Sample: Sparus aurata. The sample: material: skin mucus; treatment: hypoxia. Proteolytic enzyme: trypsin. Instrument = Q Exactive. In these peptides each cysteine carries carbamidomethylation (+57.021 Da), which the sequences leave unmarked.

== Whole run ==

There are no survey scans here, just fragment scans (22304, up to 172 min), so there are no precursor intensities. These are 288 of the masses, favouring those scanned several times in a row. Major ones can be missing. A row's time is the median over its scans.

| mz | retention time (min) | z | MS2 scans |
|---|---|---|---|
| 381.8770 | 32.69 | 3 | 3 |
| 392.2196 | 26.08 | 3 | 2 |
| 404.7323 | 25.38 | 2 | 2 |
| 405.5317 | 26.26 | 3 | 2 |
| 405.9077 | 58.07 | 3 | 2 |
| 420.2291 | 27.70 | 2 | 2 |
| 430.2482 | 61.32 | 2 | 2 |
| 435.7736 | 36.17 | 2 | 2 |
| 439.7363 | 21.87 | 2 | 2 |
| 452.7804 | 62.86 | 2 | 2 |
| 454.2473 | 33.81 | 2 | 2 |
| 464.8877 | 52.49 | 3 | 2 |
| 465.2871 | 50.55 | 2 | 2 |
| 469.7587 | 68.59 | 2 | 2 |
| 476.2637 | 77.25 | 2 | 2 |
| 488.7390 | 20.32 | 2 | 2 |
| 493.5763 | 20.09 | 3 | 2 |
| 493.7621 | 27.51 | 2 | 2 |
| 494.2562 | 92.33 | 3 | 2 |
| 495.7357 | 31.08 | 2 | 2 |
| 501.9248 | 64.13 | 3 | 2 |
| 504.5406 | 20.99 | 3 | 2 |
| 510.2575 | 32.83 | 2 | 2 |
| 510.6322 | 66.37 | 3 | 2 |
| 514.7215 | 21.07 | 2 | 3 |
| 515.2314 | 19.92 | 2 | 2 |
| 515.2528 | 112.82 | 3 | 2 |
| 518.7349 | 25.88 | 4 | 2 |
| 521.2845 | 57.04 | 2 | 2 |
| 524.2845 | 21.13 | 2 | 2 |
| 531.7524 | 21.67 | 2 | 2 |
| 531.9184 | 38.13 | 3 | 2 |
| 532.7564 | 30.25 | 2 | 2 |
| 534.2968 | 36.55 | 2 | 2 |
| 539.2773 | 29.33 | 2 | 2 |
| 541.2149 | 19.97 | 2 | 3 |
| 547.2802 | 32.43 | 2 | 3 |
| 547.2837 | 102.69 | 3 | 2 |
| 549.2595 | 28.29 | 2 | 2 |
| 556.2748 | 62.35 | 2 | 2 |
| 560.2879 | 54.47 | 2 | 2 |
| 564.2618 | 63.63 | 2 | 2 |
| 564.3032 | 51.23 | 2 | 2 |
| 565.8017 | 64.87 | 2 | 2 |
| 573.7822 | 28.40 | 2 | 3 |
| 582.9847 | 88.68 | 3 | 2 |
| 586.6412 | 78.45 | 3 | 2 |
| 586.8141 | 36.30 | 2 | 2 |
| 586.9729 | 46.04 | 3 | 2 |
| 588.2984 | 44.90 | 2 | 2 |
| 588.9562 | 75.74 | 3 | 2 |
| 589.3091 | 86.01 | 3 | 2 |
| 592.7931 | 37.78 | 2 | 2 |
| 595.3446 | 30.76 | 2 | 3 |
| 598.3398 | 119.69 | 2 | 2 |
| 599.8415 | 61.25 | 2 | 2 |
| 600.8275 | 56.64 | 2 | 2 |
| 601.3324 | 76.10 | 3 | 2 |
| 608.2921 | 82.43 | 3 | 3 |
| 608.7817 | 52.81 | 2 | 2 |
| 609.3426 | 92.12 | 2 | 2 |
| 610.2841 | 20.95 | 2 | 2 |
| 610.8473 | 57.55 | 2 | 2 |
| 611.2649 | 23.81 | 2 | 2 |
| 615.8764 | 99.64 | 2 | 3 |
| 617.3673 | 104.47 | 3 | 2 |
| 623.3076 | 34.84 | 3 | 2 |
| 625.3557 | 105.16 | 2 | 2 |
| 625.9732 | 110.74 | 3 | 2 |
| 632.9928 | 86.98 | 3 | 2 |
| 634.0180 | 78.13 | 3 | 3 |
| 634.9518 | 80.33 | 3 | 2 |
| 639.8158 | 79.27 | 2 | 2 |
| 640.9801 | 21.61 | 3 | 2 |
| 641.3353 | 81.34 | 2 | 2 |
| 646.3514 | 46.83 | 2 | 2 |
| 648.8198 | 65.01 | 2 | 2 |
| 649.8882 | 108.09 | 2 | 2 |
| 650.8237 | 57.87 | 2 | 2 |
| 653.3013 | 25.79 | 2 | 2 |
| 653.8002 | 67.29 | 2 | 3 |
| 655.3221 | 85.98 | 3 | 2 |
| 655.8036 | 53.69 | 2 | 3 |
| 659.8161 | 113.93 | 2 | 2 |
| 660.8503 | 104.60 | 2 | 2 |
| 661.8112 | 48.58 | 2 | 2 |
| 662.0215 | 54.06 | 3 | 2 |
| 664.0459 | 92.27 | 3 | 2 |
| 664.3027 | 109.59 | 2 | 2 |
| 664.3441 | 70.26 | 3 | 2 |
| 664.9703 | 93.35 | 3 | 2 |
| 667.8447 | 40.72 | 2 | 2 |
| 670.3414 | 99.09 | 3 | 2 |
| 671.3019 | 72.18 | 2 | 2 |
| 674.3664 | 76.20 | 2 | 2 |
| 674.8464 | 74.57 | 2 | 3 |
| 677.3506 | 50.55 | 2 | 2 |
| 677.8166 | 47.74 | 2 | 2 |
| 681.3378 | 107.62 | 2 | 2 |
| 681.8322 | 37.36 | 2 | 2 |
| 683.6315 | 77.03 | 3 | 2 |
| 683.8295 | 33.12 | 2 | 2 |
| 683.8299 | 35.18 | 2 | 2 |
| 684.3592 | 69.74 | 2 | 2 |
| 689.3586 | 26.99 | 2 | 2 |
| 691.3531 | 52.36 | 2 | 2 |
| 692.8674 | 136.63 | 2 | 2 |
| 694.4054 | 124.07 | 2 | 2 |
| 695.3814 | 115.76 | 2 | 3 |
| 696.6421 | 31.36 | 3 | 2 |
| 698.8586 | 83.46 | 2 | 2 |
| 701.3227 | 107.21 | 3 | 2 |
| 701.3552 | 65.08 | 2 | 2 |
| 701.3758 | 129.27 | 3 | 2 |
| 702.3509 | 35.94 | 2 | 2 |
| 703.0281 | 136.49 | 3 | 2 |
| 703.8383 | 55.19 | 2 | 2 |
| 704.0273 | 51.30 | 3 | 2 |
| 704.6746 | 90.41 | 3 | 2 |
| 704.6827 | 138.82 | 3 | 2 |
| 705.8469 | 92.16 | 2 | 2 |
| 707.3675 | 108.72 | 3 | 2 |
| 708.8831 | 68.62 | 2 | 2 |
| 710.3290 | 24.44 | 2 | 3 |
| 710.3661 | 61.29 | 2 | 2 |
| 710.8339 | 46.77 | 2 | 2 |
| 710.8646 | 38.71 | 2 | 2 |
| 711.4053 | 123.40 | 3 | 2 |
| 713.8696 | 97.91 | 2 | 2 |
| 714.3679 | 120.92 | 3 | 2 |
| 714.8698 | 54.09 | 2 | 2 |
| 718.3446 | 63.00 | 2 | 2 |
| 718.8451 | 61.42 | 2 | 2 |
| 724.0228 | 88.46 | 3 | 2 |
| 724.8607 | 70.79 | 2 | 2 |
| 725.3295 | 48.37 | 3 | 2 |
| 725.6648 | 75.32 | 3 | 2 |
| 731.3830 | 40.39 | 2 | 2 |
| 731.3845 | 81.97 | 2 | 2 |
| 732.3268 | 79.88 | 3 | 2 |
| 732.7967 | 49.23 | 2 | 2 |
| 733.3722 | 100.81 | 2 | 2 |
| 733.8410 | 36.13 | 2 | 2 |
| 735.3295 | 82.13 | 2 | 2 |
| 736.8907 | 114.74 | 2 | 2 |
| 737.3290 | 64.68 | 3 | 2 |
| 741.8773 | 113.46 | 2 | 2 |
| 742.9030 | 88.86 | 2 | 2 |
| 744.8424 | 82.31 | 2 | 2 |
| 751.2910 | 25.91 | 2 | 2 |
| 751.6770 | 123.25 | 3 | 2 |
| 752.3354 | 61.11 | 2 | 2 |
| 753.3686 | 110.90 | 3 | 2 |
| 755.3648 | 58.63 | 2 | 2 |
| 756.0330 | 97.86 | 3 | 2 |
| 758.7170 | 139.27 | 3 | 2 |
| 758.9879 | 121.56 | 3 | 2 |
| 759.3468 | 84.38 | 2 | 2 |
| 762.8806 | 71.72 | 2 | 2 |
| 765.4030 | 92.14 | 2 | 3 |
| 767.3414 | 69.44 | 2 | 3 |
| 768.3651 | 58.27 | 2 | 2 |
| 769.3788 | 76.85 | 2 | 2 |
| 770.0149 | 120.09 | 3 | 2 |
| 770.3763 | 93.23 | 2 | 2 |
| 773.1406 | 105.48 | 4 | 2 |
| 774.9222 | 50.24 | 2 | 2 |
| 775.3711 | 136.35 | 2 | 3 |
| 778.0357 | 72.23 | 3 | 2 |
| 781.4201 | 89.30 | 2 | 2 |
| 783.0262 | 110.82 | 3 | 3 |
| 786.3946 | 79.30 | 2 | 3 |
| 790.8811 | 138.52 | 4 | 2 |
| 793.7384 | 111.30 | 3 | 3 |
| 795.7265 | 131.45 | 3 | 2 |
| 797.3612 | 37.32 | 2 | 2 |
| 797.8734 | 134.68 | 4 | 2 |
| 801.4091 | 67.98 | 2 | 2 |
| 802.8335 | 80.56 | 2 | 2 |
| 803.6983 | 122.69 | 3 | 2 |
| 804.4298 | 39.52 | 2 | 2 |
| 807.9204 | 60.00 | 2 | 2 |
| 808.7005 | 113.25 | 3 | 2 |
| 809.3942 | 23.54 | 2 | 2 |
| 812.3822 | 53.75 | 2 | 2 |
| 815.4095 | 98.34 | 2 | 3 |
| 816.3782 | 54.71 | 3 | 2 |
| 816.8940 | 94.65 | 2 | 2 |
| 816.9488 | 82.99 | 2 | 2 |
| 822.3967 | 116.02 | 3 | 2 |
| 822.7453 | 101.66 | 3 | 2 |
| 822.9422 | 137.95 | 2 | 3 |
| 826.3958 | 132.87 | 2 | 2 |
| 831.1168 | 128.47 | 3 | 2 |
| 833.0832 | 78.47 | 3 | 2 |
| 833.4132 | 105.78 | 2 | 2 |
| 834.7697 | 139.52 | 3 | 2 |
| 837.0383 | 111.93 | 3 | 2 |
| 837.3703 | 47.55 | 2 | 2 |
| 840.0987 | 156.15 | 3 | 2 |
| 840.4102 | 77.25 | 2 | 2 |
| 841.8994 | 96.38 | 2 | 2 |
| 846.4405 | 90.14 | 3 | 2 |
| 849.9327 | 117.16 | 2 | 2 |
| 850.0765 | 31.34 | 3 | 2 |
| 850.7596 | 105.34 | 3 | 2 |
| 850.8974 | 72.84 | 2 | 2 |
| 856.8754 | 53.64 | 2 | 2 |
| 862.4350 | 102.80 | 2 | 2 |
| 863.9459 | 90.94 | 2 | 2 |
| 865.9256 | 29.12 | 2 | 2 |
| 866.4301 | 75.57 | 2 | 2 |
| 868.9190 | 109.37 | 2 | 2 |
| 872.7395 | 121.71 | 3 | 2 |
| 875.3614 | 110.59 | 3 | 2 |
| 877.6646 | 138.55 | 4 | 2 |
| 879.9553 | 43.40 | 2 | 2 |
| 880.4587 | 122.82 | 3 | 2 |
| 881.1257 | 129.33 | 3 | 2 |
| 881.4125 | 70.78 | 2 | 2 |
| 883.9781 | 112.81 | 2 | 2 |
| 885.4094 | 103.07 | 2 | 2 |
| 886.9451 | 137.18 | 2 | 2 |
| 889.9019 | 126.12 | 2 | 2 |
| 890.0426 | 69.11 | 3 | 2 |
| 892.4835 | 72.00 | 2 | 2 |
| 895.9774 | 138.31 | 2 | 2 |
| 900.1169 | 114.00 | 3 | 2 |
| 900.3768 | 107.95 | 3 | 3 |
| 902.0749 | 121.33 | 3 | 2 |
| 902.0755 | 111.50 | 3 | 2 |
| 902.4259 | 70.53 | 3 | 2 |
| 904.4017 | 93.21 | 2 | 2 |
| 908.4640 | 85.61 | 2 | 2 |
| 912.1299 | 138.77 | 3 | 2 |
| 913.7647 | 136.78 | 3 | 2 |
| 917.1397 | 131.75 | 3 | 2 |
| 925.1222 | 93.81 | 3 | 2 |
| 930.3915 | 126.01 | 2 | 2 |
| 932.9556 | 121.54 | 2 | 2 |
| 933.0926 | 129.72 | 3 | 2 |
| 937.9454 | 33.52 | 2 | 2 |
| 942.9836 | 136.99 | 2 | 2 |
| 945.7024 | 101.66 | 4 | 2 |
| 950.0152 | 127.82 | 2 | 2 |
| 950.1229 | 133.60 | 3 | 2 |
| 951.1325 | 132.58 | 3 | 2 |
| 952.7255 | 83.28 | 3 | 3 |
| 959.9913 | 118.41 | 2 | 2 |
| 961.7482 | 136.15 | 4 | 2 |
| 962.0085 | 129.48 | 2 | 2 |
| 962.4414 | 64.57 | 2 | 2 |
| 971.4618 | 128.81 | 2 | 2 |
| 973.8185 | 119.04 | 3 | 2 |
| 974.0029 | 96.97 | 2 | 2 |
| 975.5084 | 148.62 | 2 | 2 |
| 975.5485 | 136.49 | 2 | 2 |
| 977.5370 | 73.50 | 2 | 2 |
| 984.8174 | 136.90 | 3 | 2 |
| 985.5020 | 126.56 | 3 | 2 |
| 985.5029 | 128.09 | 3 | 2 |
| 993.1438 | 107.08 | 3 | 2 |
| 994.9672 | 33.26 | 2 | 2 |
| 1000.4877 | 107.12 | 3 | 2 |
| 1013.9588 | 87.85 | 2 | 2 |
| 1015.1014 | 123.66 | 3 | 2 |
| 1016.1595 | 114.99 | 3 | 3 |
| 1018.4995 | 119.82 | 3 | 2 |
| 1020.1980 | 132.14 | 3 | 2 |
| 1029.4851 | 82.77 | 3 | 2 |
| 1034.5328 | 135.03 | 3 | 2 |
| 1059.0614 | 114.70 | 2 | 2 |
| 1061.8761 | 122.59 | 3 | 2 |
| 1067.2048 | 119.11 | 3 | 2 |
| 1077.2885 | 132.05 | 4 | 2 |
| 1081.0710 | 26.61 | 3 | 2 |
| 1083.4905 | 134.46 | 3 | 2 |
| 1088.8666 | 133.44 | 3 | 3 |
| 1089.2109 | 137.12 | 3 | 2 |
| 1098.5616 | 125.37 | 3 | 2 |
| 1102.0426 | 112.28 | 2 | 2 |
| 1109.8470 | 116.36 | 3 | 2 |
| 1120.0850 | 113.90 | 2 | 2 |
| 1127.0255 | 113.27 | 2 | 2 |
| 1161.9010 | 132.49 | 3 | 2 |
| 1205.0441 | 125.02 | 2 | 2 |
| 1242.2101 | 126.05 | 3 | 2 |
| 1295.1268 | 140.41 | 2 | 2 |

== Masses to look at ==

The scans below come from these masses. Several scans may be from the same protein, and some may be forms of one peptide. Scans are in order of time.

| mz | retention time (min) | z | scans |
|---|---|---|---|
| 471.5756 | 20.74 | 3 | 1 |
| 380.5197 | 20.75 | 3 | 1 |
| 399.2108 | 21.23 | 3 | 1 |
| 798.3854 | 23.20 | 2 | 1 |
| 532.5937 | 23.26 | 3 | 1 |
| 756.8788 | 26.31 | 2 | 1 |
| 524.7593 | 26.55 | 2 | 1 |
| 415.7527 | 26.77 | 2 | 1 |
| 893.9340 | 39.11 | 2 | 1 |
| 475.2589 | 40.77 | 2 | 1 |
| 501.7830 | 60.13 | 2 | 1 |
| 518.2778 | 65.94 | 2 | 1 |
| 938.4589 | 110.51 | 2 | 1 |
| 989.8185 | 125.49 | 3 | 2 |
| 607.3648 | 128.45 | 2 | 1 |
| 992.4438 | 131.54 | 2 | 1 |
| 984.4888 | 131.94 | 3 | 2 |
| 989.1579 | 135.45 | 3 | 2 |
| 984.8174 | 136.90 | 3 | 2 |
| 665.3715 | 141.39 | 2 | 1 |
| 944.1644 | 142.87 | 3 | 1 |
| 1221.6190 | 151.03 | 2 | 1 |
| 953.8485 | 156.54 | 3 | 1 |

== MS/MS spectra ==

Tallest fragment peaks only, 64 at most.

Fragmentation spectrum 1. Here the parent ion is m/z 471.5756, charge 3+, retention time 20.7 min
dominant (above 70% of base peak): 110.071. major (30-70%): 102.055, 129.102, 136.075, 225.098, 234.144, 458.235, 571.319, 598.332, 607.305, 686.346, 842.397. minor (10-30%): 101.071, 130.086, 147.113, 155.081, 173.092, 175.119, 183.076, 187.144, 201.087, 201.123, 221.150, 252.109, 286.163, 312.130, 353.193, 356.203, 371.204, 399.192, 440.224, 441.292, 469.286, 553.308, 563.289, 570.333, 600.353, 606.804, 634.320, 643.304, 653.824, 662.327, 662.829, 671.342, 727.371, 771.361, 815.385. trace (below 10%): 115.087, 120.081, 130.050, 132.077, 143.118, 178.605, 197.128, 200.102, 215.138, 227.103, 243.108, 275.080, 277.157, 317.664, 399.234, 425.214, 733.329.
Peak annotations: 147.113 y1, 234.144 y2, 371.204 y3, 458.235 y4, 571.319 y5, 286.163 y5^2+, 686.346 y6, 815.385 y7, 607.305 y10^2+, 671.342 y11^2+, 200.102 b2, 356.203 b3, 178.605 b3^2+, 469.286 b4, 598.332 b5, 727.371 b6, 842.397 b7, 129.102 y1-H2O, 130.086 y1-NH3, 353.193 y3-H2O, 440.224 y4-H2O, 553.308 y5-H2O, 277.157 y5-H2O^2+, 399.192 y7-H2O^2+, 662.829 y11-NH3^2+, 183.076 b2-NH3, 441.292 a4, 570.333 a5, 201.123 internal LS, 225.098 internal SH, 312.130 internal SHS, 399.234 internal RLE, 425.214 internal LSHS, 101.071 imm(Q), 102.055 imm(E), 110.071 imm(H)
Likeliest peptide: AQRLEEDLSHSK
Reliability: secure, 99%
Not ruled out: nothing close
From: Desmoplakin b (LOC115591463, A0A671W225)

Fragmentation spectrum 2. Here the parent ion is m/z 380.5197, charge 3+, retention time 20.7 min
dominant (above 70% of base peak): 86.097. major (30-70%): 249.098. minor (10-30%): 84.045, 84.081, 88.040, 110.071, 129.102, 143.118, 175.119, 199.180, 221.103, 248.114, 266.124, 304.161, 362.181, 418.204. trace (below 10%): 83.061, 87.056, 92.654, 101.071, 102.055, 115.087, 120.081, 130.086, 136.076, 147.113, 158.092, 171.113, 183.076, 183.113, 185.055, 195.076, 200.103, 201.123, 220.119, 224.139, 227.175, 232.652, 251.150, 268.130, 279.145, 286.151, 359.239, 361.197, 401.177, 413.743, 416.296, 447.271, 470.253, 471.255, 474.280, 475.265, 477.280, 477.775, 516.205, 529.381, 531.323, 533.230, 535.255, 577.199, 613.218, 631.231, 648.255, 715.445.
Peak annotations: 175.119 y1, 304.161 y2, 418.204 y3, 533.230 y4, 648.255 y5, 266.124 b2, 158.092 y1-NH3, 286.151 y2-H2O, 401.177 y3-NH3, 516.205 y4-NH3, 631.231 y5-NH3, 248.114 b2-H2O, 249.098 b2-NH3, 361.197 b3-H2O, 362.181 b3-NH3, 474.280 b4-H2O, 475.265 b4-NH3, 101.071 a1, 199.180 internal LL-CO, 227.175 internal LL, 251.150 internal HL, 84.045 imm(E-H2O), 86.097 imm(L/I), 87.056 imm(N), 88.040 imm(D), 102.055 imm(E), 110.071 imm(H)
Likeliest peptide: QHLLDDNER
Reliability: secure, 99%
Not ruled out: nothing close
From: Desmoplakin b (LOC115591463, A0A671W225)

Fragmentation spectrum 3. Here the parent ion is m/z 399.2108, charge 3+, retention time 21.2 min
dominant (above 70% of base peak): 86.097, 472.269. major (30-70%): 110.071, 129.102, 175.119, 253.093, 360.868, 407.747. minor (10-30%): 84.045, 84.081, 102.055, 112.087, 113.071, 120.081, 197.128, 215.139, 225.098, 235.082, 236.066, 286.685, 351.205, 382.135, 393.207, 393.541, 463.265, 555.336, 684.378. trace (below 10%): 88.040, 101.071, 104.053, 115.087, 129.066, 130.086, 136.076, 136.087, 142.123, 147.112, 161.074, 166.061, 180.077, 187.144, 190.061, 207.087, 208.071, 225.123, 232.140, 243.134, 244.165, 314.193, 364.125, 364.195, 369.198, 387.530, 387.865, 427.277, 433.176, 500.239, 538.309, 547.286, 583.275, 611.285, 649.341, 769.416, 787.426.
Peak annotations: 175.119 y1, 286.685 y4^2+, 351.205 y5^2+, 407.747 y6^2+, 472.269 y7^2+, 360.868 y8^3+, 253.093 b2, 382.135 b3, 314.193 y2-NH3, 427.277 y3-NH3, 555.336 y4-NH3, 684.378 y5-NH3, 463.265 y7-H2O^2+, 235.082 b2-H2O, 364.125 b3-H2O, 88.040 a1, 225.098 a2, 393.207 prec-H2O^3+, 215.139 internal EI-CO, 225.123 internal EI-H2O, 243.134 internal EI, 84.045 imm(E-H2O), 86.097 imm(L/I), 101.071 imm(Q), 102.055 imm(E), 110.071 imm(H), 112.087 imm(R-NH3), 393.541 prec-H2O^3+ 13C
Likeliest peptide: DHEIEQLRR
Reliability: secure, 99%
Not ruled out: nothing close
From: Desmoplakin b (LOC115591463, A0A671W225)

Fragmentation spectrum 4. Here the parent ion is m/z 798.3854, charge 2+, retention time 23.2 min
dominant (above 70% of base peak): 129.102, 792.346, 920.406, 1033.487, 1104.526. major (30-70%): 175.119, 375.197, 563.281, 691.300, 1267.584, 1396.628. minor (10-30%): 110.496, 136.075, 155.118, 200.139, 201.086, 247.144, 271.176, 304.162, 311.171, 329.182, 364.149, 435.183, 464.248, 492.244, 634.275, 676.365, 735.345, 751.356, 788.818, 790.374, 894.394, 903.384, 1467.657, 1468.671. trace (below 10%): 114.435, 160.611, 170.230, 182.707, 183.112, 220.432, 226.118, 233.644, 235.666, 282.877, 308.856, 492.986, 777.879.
Peak annotations: 175.119 y1, 304.162 y2, 375.197 y3, 634.275 y6, 691.300 y7, 792.346 y8, 920.406 y9, 1033.487 y10, 1104.526 y11, 1267.584 y12, 1396.628 y13, 1467.657 y14, 200.139 b2, 329.182 b3, 492.244 b4, 563.281 b5, 676.365 b6, 903.384 y9-NH3, 183.112 b2-NH3, 311.171 b3-H2O, 464.248 a4, 201.086 internal AE, 364.149 internal AEY, 435.183 internal AEYA, 136.075 imm(Y), 1468.671 y14 13C
Likeliest peptide: KAEYALQTGSGDAER
Reliability: secure, 99%
Not ruled out: nothing close
From: Desmoplakin b (LOC115591463, A0A671W225)

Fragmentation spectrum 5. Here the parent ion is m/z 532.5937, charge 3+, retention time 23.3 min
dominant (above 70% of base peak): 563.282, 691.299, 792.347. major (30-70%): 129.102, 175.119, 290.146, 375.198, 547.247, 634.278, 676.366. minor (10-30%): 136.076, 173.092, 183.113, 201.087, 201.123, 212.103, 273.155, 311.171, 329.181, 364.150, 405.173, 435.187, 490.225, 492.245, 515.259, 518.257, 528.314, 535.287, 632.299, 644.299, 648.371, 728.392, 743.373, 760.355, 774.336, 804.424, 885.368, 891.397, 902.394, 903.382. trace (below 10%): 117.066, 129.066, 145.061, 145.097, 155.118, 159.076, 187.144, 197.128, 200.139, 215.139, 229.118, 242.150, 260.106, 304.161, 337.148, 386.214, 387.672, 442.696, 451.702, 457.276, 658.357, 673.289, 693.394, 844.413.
Same neutral mass as scan 4, in a different charge state and at about the same time. Recurring here: scan 4's b5, b6, y1, y2, y3, y6, y7 and y8.
Peak annotations: 175.119 y1, 304.161 y2, 375.198 y3, 490.225 y4, 547.247 y5, 634.278 y6, 691.299 y7, 792.347 y8, 200.139 b2, 329.181 b3, 492.245 b4, 563.282 b5, 676.366 b6, 804.424 b7, 673.289 y7-H2O, 337.148 y7-H2O^2+, 774.336 y8-H2O, 387.672 y8-H2O^2+, 902.394 y9-H2O, 903.382 y9-NH3, 451.702 y9-H2O^2+, 183.113 b2-NH3, 311.171 b3-H2O, 658.357 b6-H2O, 535.287 a5, 648.371 a6, 117.066 internal GS-CO, 145.061 internal GS, 159.076 internal TG, 173.092 internal AE-CO, 201.087 internal AE, 242.150 internal LQ, 364.150 internal AEY, 435.187 internal AEYA, 136.076 imm(Y)
Likeliest peptide: KAEYALQTGSGDAER
Reliability: secure, 99%
Not ruled out: nothing close
From: Desmoplakin b (LOC115591463, A0A671W225)

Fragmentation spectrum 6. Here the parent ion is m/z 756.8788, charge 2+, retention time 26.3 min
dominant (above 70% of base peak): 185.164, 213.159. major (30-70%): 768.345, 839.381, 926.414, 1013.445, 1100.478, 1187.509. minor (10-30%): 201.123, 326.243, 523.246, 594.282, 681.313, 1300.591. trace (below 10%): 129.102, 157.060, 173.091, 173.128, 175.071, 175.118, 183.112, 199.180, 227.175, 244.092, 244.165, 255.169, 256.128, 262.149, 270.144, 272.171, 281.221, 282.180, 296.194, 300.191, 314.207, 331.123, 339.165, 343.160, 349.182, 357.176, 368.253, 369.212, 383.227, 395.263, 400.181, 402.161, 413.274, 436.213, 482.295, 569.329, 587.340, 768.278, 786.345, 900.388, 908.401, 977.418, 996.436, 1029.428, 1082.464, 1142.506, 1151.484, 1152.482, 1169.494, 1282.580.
Peak annotations: 175.118 y1, 262.149 y2, 349.182 y3, 436.213 y4, 523.246 y5, 594.282 y6, 681.313 y7, 768.345 y8, 839.381 y9, 926.414 y10, 1013.445 y11, 1100.478 y12, 1187.509 y13, 1300.591 y14, 213.159 b2, 326.243 b3, 413.274 b4, 587.340 b6, 908.401 y10-H2O, 1082.464 y12-H2O, 1169.494 y13-H2O, 1282.580 y14-H2O, 395.263 b4-H2O, 482.295 b5-H2O, 569.329 b6-H2O, 185.164 a2, 157.060 internal SS-H2O, 173.128 internal LS-CO, 175.071 internal SS, 183.112 internal LS-H2O, 199.180 internal LL-CO, 201.123 internal LS, 227.175 internal LL, 296.194 internal LLS-H2O, 314.207 internal LLS
Likeliest peptide: VLLSSSSASSASSSSR
Reliability: secure, 99%
Not ruled out: nothing close
From: Desmoplakin b (LOC115591463, A0A671W225)

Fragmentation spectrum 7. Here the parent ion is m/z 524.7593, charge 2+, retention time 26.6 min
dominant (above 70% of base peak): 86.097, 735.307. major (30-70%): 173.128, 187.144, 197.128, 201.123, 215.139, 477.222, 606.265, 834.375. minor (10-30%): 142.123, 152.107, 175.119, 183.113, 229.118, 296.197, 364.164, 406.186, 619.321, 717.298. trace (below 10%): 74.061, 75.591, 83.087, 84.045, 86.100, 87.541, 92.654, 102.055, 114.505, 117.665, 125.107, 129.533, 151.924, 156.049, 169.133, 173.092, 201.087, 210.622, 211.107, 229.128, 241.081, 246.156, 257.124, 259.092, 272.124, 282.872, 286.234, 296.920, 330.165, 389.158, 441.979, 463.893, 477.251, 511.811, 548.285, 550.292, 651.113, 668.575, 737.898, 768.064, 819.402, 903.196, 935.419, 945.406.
Peak annotations: 175.119 y1, 246.156 y2, 406.186 y3, 477.222 y4, 606.265 y5, 735.307 y6, 834.375 y7, 935.419 y8, 215.139 b2, 229.128 y2-NH3, 389.158 y3-NH3, 717.298 y6-H2O, 197.128 b2-H2O, 296.197 b3-H2O, 187.144 a2, 173.092 internal EA-CO, 173.128 internal TV-CO, 183.113 internal TV-H2O, 201.087 internal EA, 201.123 internal TV, 211.107 internal VE-H2O, 229.118 internal VE, 241.081 internal EE-H2O, 259.092 internal EE, 330.165 internal TVE, 74.061 imm(T), 84.045 imm(E-H2O), 86.097 imm(L/I), 102.055 imm(E)
Likeliest peptide: LTVEEACAR
Reliability: secure, 99%
Not ruled out: nothing close
From: Desmoplakin b (LOC115591463, A0A671W225)

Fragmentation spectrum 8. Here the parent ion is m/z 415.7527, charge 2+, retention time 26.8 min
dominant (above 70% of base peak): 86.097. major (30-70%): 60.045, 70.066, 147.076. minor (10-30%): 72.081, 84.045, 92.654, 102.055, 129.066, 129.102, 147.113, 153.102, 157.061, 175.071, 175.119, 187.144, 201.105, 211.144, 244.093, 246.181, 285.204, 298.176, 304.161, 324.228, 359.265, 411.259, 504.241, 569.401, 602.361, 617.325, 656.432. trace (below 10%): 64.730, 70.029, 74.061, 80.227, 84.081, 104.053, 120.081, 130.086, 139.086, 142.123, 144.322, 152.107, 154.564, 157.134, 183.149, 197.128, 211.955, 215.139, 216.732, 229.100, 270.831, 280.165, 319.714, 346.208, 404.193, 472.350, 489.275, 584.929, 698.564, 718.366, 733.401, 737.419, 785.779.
Peak annotations: 147.113 y1, 246.181 y2, 359.265 y3, 472.350 y4, 569.401 y5, 285.204 y5^2+, 656.432 y6, 175.071 b2, 129.102 y1-H2O, 130.086 y1-NH3, 319.714 y6-H2O^2+, 157.061 b2-H2O, 244.093 b3-H2O, 60.045 a1, 147.076 a2, 183.149 internal PI-CO, 211.144 internal PI, 280.165 internal SPI-H2O, 298.176 internal SPI, 324.228 internal PII, 411.259 internal SPII, 70.066 imm(P), 72.081 imm(V), 84.081 imm(K-NH3), 86.097 imm(L/I)
Likeliest peptide: SSSPIIVK
Reliability: secure, 99%
Not ruled out: nothing close
From: Desmoplakin b (LOC115591463, A0A671W225)

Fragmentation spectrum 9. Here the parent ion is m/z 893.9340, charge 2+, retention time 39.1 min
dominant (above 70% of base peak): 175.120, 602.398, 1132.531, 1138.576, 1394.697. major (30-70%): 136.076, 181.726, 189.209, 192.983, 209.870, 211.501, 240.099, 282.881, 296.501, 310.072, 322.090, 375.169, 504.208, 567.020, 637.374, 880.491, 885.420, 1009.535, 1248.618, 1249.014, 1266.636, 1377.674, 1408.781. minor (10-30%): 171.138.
Peak annotations: 602.398 y5, 880.491 y7, 1009.535 y8, 1138.576 y9, 1266.636 y10, 1394.697 y11, 1248.618 y10-H2O, 1377.674 y11-NH3, 375.169 b3-H2O, 504.208 b4-NH3, 885.420 prec-NH3^2+, 136.076 imm(Y)
Likeliest peptide: YTQQQEEYDSVLRK
Reliability: probable, 90%
Not ruled out: nothing close
From: Desmoplakin b (LOC115591463, A0A671W225)

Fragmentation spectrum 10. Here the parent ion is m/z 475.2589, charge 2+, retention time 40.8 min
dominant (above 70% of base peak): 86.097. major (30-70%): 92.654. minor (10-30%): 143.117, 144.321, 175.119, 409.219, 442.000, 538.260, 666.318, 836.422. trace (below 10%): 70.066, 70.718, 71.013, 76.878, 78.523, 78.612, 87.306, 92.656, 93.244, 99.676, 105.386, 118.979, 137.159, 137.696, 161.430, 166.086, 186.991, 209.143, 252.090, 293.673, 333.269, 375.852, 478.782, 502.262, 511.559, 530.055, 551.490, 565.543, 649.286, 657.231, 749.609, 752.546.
Peak annotations: 175.119 y1, 409.219 y3, 538.260 y4, 666.318 y5, 836.422 y7, 649.286 y5-NH3, 143.117 a2, 86.097 imm(L/I)
Likeliest peptide: LGIQEAYR
Reliability: secure, 99%
Not ruled out: nothing close
From: Desmoplakin b (LOC115591463, A0A671W225)

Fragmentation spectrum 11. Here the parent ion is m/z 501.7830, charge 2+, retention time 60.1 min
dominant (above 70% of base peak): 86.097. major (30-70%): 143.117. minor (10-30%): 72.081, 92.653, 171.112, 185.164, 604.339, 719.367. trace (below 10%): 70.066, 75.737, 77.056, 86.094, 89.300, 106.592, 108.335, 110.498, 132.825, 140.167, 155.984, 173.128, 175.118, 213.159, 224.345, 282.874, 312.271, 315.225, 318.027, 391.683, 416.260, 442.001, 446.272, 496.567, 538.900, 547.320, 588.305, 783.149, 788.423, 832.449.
Peak annotations: 175.118 y1, 446.272 y4, 547.320 y5, 604.339 y6, 719.367 y7, 832.449 y8, 171.112 b2, 143.117 a2, 86.097 imm(L/I)
Likeliest peptide: GLIDGTTGLR
Reliability: secure, 99%
Not ruled out: nothing close
From: Desmoplakin b (LOC115591463, A0A671W225)

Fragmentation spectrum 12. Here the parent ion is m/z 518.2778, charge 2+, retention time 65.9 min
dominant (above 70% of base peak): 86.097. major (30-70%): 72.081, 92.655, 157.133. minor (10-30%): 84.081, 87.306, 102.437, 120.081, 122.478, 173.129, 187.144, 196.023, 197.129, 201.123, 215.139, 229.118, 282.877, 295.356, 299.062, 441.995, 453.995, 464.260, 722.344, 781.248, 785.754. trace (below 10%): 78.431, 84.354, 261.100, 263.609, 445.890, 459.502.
Peak annotations: 464.260 y4, 722.344 y6, 215.139 b2, 197.129 b2-H2O, 187.144 a2, 173.129 internal TV-CO, 201.123 internal TV, 229.118 internal VE, 72.081 imm(V), 86.097 imm(L/I), 120.081 imm(F)
Likeliest peptide: LTVEEAFAR
Reliability: probable, 90%
Not ruled out: nothing close
From: Desmoplakin b (LOC115591463, A0A671W225)

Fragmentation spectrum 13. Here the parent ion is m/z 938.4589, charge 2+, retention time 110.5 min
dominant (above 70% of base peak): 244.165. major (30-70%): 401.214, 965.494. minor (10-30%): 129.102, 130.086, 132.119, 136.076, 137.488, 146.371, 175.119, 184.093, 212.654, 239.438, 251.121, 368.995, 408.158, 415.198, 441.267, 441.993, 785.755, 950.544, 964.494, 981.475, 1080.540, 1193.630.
Peak annotations: 175.119 y1, 401.214 y3, 981.475 y9, 1080.540 y10, 1193.630 y11, 408.158 b3, 251.121 a2
Likeliest peptide: FMEFQLVTGGLHDPER
Reliability: probable, 90%
Not ruled out: nothing close
From: Desmoplakin b (LOC115591463, A0A671W225)

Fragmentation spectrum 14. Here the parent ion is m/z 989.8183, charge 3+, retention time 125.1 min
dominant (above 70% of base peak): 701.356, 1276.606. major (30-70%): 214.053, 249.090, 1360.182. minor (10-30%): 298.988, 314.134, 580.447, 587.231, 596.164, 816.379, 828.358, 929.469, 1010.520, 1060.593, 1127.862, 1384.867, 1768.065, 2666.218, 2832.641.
Peak annotations: 701.356 y6, 816.379 y7, 929.469 y8, 1010.520 y19^2+, 1360.182 y26^2+, 249.090 b2, 314.134 internal PTD, 587.231 internal PTDSAD
Likeliest peptide: TM(+15.99)PTDSADLLLDAQAATGHIIDPTNNQK
Reliability: uncertain, 60%
Not ruled out: nothing close
From: Desmoplakin b (LOC115591463, A0A671W225), if the peptide is right

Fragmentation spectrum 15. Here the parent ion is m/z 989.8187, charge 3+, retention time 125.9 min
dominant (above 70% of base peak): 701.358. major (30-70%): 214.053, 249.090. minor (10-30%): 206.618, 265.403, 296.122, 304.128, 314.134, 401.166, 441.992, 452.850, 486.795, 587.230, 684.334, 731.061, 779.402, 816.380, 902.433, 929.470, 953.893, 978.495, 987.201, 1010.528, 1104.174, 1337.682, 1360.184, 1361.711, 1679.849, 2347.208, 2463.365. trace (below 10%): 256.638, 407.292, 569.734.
Peak annotations: 701.358 y6, 816.380 y7, 929.470 y8, 1337.682 y12, 1010.528 y19^2+, 1360.184 y26^2+, 249.090 b2, 684.334 y6-NH3, 296.122 internal PTD-H2O, 314.134 internal PTD, 401.166 internal PTDS, 587.230 internal PTDSAD
Likeliest peptide: TM(+15.99)PTDSADLLLDAQAATGHIIDPTNNQK
Reliability: uncertain, 60%
Not ruled out: nothing close
From: Desmoplakin b (LOC115591463, A0A671W225), if the peptide is right

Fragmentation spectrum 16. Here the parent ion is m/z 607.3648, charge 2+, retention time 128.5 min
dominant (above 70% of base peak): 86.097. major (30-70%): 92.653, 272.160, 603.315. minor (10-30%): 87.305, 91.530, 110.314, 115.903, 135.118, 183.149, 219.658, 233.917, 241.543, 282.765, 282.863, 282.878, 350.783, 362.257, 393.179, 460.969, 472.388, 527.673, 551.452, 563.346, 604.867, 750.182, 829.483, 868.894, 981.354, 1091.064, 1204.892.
Peak annotations: 393.179 y3, 603.315 y5, 829.483 y7, 272.160 b3, 86.097 imm(L/I)
Likeliest peptide: TGLILLPIMDK
Reliability: probable, 90%
Not ruled out: nothing close
From: Desmoplakin b (LOC115591463, A0A671W225)

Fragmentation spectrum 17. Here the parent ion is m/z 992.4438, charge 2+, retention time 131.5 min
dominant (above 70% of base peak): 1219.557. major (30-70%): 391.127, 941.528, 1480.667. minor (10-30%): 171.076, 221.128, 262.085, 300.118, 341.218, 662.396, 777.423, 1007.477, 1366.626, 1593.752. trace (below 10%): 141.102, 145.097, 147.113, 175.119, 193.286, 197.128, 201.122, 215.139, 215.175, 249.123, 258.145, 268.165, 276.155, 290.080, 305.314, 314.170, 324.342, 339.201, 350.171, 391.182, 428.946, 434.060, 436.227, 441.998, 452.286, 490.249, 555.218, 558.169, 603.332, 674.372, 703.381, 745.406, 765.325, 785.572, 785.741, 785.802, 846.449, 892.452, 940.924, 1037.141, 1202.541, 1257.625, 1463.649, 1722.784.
Peak annotations: 175.119 y1, 436.227 y3, 662.396 y5, 777.423 y6, 892.452 y7, 1007.477 y8, 1219.557 y10, 1366.626 y11, 1480.667 y12, 1593.752 y13, 1722.784 y14, 262.085 b2, 391.127 b3, 765.325 b6, 1202.541 y10-NH3, 1463.649 y12-NH3, 290.080 internal CE, 341.218 internal LLN, 558.169 internal PDDDD
Likeliest peptide: TCEINFPDDDDLLNFR
Reliability: secure, 99%
Not ruled out: nothing close
From: NEDD8-conjugating enzyme UBC12 (ube2m, A0A671W3I1)

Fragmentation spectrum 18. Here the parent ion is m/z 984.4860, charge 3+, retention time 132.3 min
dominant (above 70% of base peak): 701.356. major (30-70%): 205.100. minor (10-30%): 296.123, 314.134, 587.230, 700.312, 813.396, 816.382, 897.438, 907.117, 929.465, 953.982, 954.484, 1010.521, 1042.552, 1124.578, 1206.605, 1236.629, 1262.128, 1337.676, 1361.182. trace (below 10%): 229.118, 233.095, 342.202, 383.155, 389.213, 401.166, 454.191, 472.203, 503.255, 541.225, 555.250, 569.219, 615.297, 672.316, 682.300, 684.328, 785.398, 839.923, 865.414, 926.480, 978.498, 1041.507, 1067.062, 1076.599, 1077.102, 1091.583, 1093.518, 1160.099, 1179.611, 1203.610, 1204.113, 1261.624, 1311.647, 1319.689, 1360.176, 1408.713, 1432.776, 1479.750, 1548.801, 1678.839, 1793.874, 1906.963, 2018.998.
Peak annotations: 389.213 y3, 503.255 y4, 701.356 y6, 816.382 y7, 929.465 y8, 1042.552 y9, 1179.611 y10, 1236.629 y11, 1337.676 y12, 1408.713 y13, 1479.750 y14, 1678.839 y16, 839.923 y16^2+, 1793.874 y17, 897.438 y17^2+, 1906.963 y18, 953.982 y18^2+, 1010.521 y19^2+, 1067.062 y20^2+, 1124.578 y21^2+, 1160.099 y22^2+, 1203.610 y23^2+, 1311.647 y25^2+, 1360.176 y26^2+, 907.117 y26^3+, 233.095 b2, 684.328 y6-NH3, 205.100 a2, 229.118 internal DL, 296.123 internal PTD-H2O, 314.134 internal PTD, 342.202 internal DLL, 401.166 internal PTDS, 472.203 internal PTDSA, 555.250 internal PTNNQ, 587.230 internal PTDSAD, 954.484 y18^2+ 13C, 1204.113 y23^2+ 13C
Likeliest peptide: TMPTDSADLLLDAQAATGHIIDPTNNQK
Reliability: secure, 99%
Not ruled out: nothing close
From: Desmoplakin b (LOC115591463, A0A671W225)

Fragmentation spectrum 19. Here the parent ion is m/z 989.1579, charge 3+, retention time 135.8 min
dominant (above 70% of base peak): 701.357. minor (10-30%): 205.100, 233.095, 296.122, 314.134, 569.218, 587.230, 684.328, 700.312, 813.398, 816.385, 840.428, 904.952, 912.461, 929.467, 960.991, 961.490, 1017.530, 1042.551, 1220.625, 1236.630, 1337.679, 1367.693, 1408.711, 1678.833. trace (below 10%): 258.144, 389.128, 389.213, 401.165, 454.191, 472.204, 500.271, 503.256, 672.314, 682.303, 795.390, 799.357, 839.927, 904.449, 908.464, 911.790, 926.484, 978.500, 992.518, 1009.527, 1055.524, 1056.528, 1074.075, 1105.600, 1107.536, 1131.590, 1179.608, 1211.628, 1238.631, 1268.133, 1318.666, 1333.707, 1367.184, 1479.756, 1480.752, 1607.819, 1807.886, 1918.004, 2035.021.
Peak annotations: 389.213 y3, 503.256 y4, 701.357 y6, 816.385 y7, 929.467 y8, 1042.551 y9, 1179.608 y10, 1236.630 y11, 1337.679 y12, 1408.711 y13, 1479.756 y14, 1607.819 y15, 1678.833 y16, 839.927 y16^2+, 1807.886 y17, 904.449 y17^2+, 960.991 y18^2+, 1017.530 y19^2+, 1074.075 y20^2+, 1131.590 y21^2+, 1268.133 y24^2+, 1318.666 y25^2+, 1367.184 y26^2+, 911.790 y26^3+, 233.095 b2, 258.144 y2-NH3, 684.328 y6-NH3, 799.357 y7-NH3, 205.100 a2, 296.122 internal PTD-H2O, 314.134 internal PTD, 389.128 internal DSAD, 401.165 internal PTDS, 472.204 internal PTDSA, 587.230 internal PTDSAD, 840.428 y16^2+ 13C, 904.952 y17^2+ 13C, 961.490 y18^2+ 13C, 1367.693 y26^2+ 13C, 1480.752 y14 13C
Likeliest peptide: TMPTDSADLLLEAQAATGHIIDPTNNQK
Reliability: secure, 99%
Not ruled out: nothing close
From: Desmoplakin b (LOC115591463, A0A671W225)

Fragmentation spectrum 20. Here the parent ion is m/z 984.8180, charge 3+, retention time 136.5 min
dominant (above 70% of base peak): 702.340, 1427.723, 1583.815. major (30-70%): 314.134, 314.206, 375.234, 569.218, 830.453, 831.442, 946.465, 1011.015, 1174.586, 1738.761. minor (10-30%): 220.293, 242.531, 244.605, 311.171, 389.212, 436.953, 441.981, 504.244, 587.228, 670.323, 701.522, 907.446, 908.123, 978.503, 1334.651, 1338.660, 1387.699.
Against scan 18, the neutral mass is about 1.00 Da heavier. Shared peaks include that scan's y3. Moved by the same mass, divided by the ion's charge: scan 18's y4 to 504.244, y6 to 702.340, y12 to 1338.660, y19^2+ to 1011.015, y26^3+ to 907.446.
Peak annotations: 389.212 y3, 504.244 y4, 702.340 y6, 1338.660 y12, 1011.015 y19^2+, 907.446 y26^3+, 314.134 internal PTD, 587.228 internal PTDSAD
Likeliest peptide: TMPTDSADLLLDAQAATGHIIDPTN(+0.98)NQK
Reliability: uncertain, 55%
Not ruled out: nothing close
From: Desmoplakin b (LOC115591463, A0A671W225), if the peptide is right

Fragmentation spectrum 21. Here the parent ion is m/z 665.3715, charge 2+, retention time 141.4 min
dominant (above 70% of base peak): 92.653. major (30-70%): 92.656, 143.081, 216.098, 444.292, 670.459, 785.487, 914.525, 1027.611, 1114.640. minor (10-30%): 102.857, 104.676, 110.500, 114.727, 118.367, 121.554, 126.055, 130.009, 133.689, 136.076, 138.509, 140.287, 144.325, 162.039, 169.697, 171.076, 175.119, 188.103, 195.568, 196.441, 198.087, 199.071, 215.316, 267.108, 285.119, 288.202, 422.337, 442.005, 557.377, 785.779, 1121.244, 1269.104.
Peak annotations: 175.119 y1, 288.202 y2, 444.292 y4, 557.377 y5, 670.459 y6, 785.487 y7, 914.525 y8, 1027.611 y9, 1114.640 y10, 216.098 b2, 198.087 b2-H2O, 199.071 b2-NH3, 285.119 b3-H2O, 188.103 a2
Likeliest peptide: NTSLEDLLGVLR
Reliability: secure, 99%
Not ruled out: nothing close
From: Desmoplakin b (LOC115591463, A0A671W225)

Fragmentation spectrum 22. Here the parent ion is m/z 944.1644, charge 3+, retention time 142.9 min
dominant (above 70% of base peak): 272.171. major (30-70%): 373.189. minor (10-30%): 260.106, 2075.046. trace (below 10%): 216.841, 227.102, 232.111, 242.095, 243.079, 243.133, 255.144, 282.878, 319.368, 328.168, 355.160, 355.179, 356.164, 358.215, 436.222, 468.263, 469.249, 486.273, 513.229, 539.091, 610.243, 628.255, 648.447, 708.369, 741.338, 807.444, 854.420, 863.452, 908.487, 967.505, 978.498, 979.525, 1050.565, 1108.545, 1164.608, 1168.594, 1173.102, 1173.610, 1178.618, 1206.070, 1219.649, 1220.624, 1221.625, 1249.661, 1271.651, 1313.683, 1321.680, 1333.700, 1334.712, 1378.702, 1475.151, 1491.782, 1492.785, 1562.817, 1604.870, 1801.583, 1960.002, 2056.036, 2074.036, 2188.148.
Peak annotations: 272.171 y2, 807.444 y7, 908.487 y8, 979.525 y9, 1050.565 y10, 1178.618 y11, 1249.661 y12, 1378.702 y13, 1491.782 y14, 1604.870 y15, 1173.102 y22^2+, 260.106 b2, 373.189 b3, 486.273 b4, 255.144 y2-NH3, 242.095 b2-H2O, 243.079 b2-NH3, 355.179 b3-H2O, 356.164 b3-NH3, 468.263 b4-H2O, 469.249 b4-NH3, 1321.680 b12-H2O, 1271.651 b24-NH3^2+, 232.111 a2, 227.102 internal PE, 243.133 internal LE, 355.160 internal PEQ, 358.215 internal MLL, 513.229 internal PEQSA, 628.255 internal PEQSAD, 1173.610 y22^2+ 13C, 1492.785 y14 13C
Likeliest peptide: QMLLPEQSADLLLEAQAATGHIIDPR
Reliability: secure, 99%
Not ruled out: nothing close
From: Desmoplakin b (LOC115591463, A0A671W225)

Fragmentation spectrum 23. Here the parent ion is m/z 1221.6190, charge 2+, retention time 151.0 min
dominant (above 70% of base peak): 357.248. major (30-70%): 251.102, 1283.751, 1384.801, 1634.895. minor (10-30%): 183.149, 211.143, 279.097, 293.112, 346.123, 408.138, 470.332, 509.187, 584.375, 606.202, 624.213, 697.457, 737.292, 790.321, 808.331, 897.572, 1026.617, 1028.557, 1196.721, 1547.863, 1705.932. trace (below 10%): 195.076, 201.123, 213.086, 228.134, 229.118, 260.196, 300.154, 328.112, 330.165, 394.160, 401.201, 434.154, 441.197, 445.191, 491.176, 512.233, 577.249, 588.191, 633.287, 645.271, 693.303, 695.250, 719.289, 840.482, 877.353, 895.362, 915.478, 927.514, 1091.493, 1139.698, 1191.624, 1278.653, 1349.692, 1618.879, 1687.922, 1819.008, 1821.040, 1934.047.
Peak annotations: 260.196 y2, 357.248 y3, 470.332 y4, 584.375 y5, 697.457 y6, 897.572 y8, 1026.617 y9, 1139.698 y10, 1196.721 y11, 1283.751 y12, 1384.801 y13, 1547.863 y14, 1634.895 y15, 1705.932 y16, 1819.008 y17, 1934.047 y18, 279.097 b2, 408.138 b3, 509.187 b4, 624.213 b5, 737.292 b6, 808.331 b7, 895.362 b8, 1687.922 y16-H2O, 491.176 b4-H2O, 606.202 b5-H2O, 719.289 b6-H2O, 790.321 b7-H2O, 877.353 b8-H2O, 251.102 a2, 183.149 internal IP-CO, 201.123 internal SL, 211.143 internal IP, 228.134 internal LN, 229.118 internal DL, 293.112 internal YE, 300.154 internal DLA, 328.112 internal ETD-H2O, 330.165 internal TDL, 346.123 internal ETD, 394.160 internal YET, 401.201 internal TDLA
Likeliest peptide: DYETDLASYTSGLESLLNIPIK
Reliability: secure, 99%
Not ruled out: nothing close
From: Desmoplakin b (LOC115591463, A0A671W225)

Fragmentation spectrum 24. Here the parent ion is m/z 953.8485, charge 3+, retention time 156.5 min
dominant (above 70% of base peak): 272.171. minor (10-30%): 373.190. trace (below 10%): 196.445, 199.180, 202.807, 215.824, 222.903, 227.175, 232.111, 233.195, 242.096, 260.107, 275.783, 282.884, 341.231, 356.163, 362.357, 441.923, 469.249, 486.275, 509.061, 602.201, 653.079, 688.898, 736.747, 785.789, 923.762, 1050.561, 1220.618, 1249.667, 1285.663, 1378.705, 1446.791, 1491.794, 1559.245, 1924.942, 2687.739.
Peak annotations: 272.171 y2, 1050.561 y10, 1249.667 y12, 1378.705 y13, 1491.794 y14, 260.107 b2, 373.190 b3, 486.275 b4, 242.096 b2-H2O, 356.163 b3-NH3, 469.249 b4-NH3, 232.111 a2, 199.180 internal LL-CO, 227.175 internal LL
Likeliest peptide: QMLLLEDIADLLLEAQAATGHIIDPR
Reliability: probable, 90%
Not ruled out: nothing close
From: Desmoplakin b (LOC115591463, A0A671W225)

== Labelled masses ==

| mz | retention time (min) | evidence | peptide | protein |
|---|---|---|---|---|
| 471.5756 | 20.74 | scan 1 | AQRLEEDLSHSK | Desmoplakin b (A0A671W225) |
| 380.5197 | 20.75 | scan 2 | QHLLDDNER | Desmoplakin b (A0A671W225) |
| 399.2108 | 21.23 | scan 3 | DHEIEQLRR | Desmoplakin b (A0A671W225) |
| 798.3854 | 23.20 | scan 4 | KAEYALQTGSGDAER | Desmoplakin b (A0A671W225) |
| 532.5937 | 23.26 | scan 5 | KAEYALQTGSGDAER | Desmoplakin b (A0A671W225) |
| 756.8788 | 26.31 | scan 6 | VLLSSSSASSASSSSR | Desmoplakin b (A0A671W225) |
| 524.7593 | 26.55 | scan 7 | LTVEEACAR | Desmoplakin b (A0A671W225) |
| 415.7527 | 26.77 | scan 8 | SSSPIIVK | Desmoplakin b (A0A671W225) |
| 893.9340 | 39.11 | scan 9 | YTQQQEEYDSVLRK | Desmoplakin b (A0A671W225) |
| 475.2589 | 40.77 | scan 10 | LGIQEAYR | Desmoplakin b (A0A671W225) |
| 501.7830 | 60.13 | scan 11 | GLIDGTTGLR | Desmoplakin b (A0A671W225) |
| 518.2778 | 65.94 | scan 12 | LTVEEAFAR | Desmoplakin b (A0A671W225) |
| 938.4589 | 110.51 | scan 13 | FMEFQLVTGGLHDPER | Desmoplakin b (A0A671W225) |
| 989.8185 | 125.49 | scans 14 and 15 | TM(+15.99)PTDSADLLLDAQAATGHIIDPTNNQK (uncertain) | Desmoplakin b (A0A671W225), if the peptide is right |
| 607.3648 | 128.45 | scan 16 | TGLILLPIMDK | Desmoplakin b (A0A671W225) |
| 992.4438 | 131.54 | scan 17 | TCEINFPDDDDLLNFR | ube2m |
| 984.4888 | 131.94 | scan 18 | TMPTDSADLLLDAQAATGHIIDPTNNQK | Desmoplakin b (A0A671W225) |
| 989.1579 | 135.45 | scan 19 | TMPTDSADLLLEAQAATGHIIDPTNNQK | Desmoplakin b (A0A671W225) |
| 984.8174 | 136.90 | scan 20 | TMPTDSADLLLDAQAATGHIIDPTN(+0.98)NQK (uncertain) | Desmoplakin b (A0A671W225), if the peptide is right |
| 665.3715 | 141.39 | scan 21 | NTSLEDLLGVLR | Desmoplakin b (A0A671W225) |
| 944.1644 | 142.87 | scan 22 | QMLLPEQSADLLLEAQAATGHIIDPR | Desmoplakin b (A0A671W225) |
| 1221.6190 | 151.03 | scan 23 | DYETDLASYTSGLESLLNIPIK | Desmoplakin b (A0A671W225) |
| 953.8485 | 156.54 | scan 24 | QMLLLEDIADLLLEAQAATGHIIDPR | Desmoplakin b (A0A671W225) |

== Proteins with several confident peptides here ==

- Scans 1, 2, 3, 4, 5, 6, 7, 8, 9, 10, 11, 12, 13, 16, 18, 19, 21, 22, 23 and 24: 19 peptides of Desmoplakin b (LOC115591463, A0A671W225). These scans cover residues 125-139, 434-445, 483-490, 743-758, 1055-1076, 1227-1240, 1263-1271, 1325-1336, 1347-1355, 1770-1795, 2043-2051, 2258-2294, 2744-2771, 3471-3496, 3548-3557, 4113-4123, 4473-4480 and 4530-4545 of its 4676 residues. Scans 14, 15 and 20 may belong here too.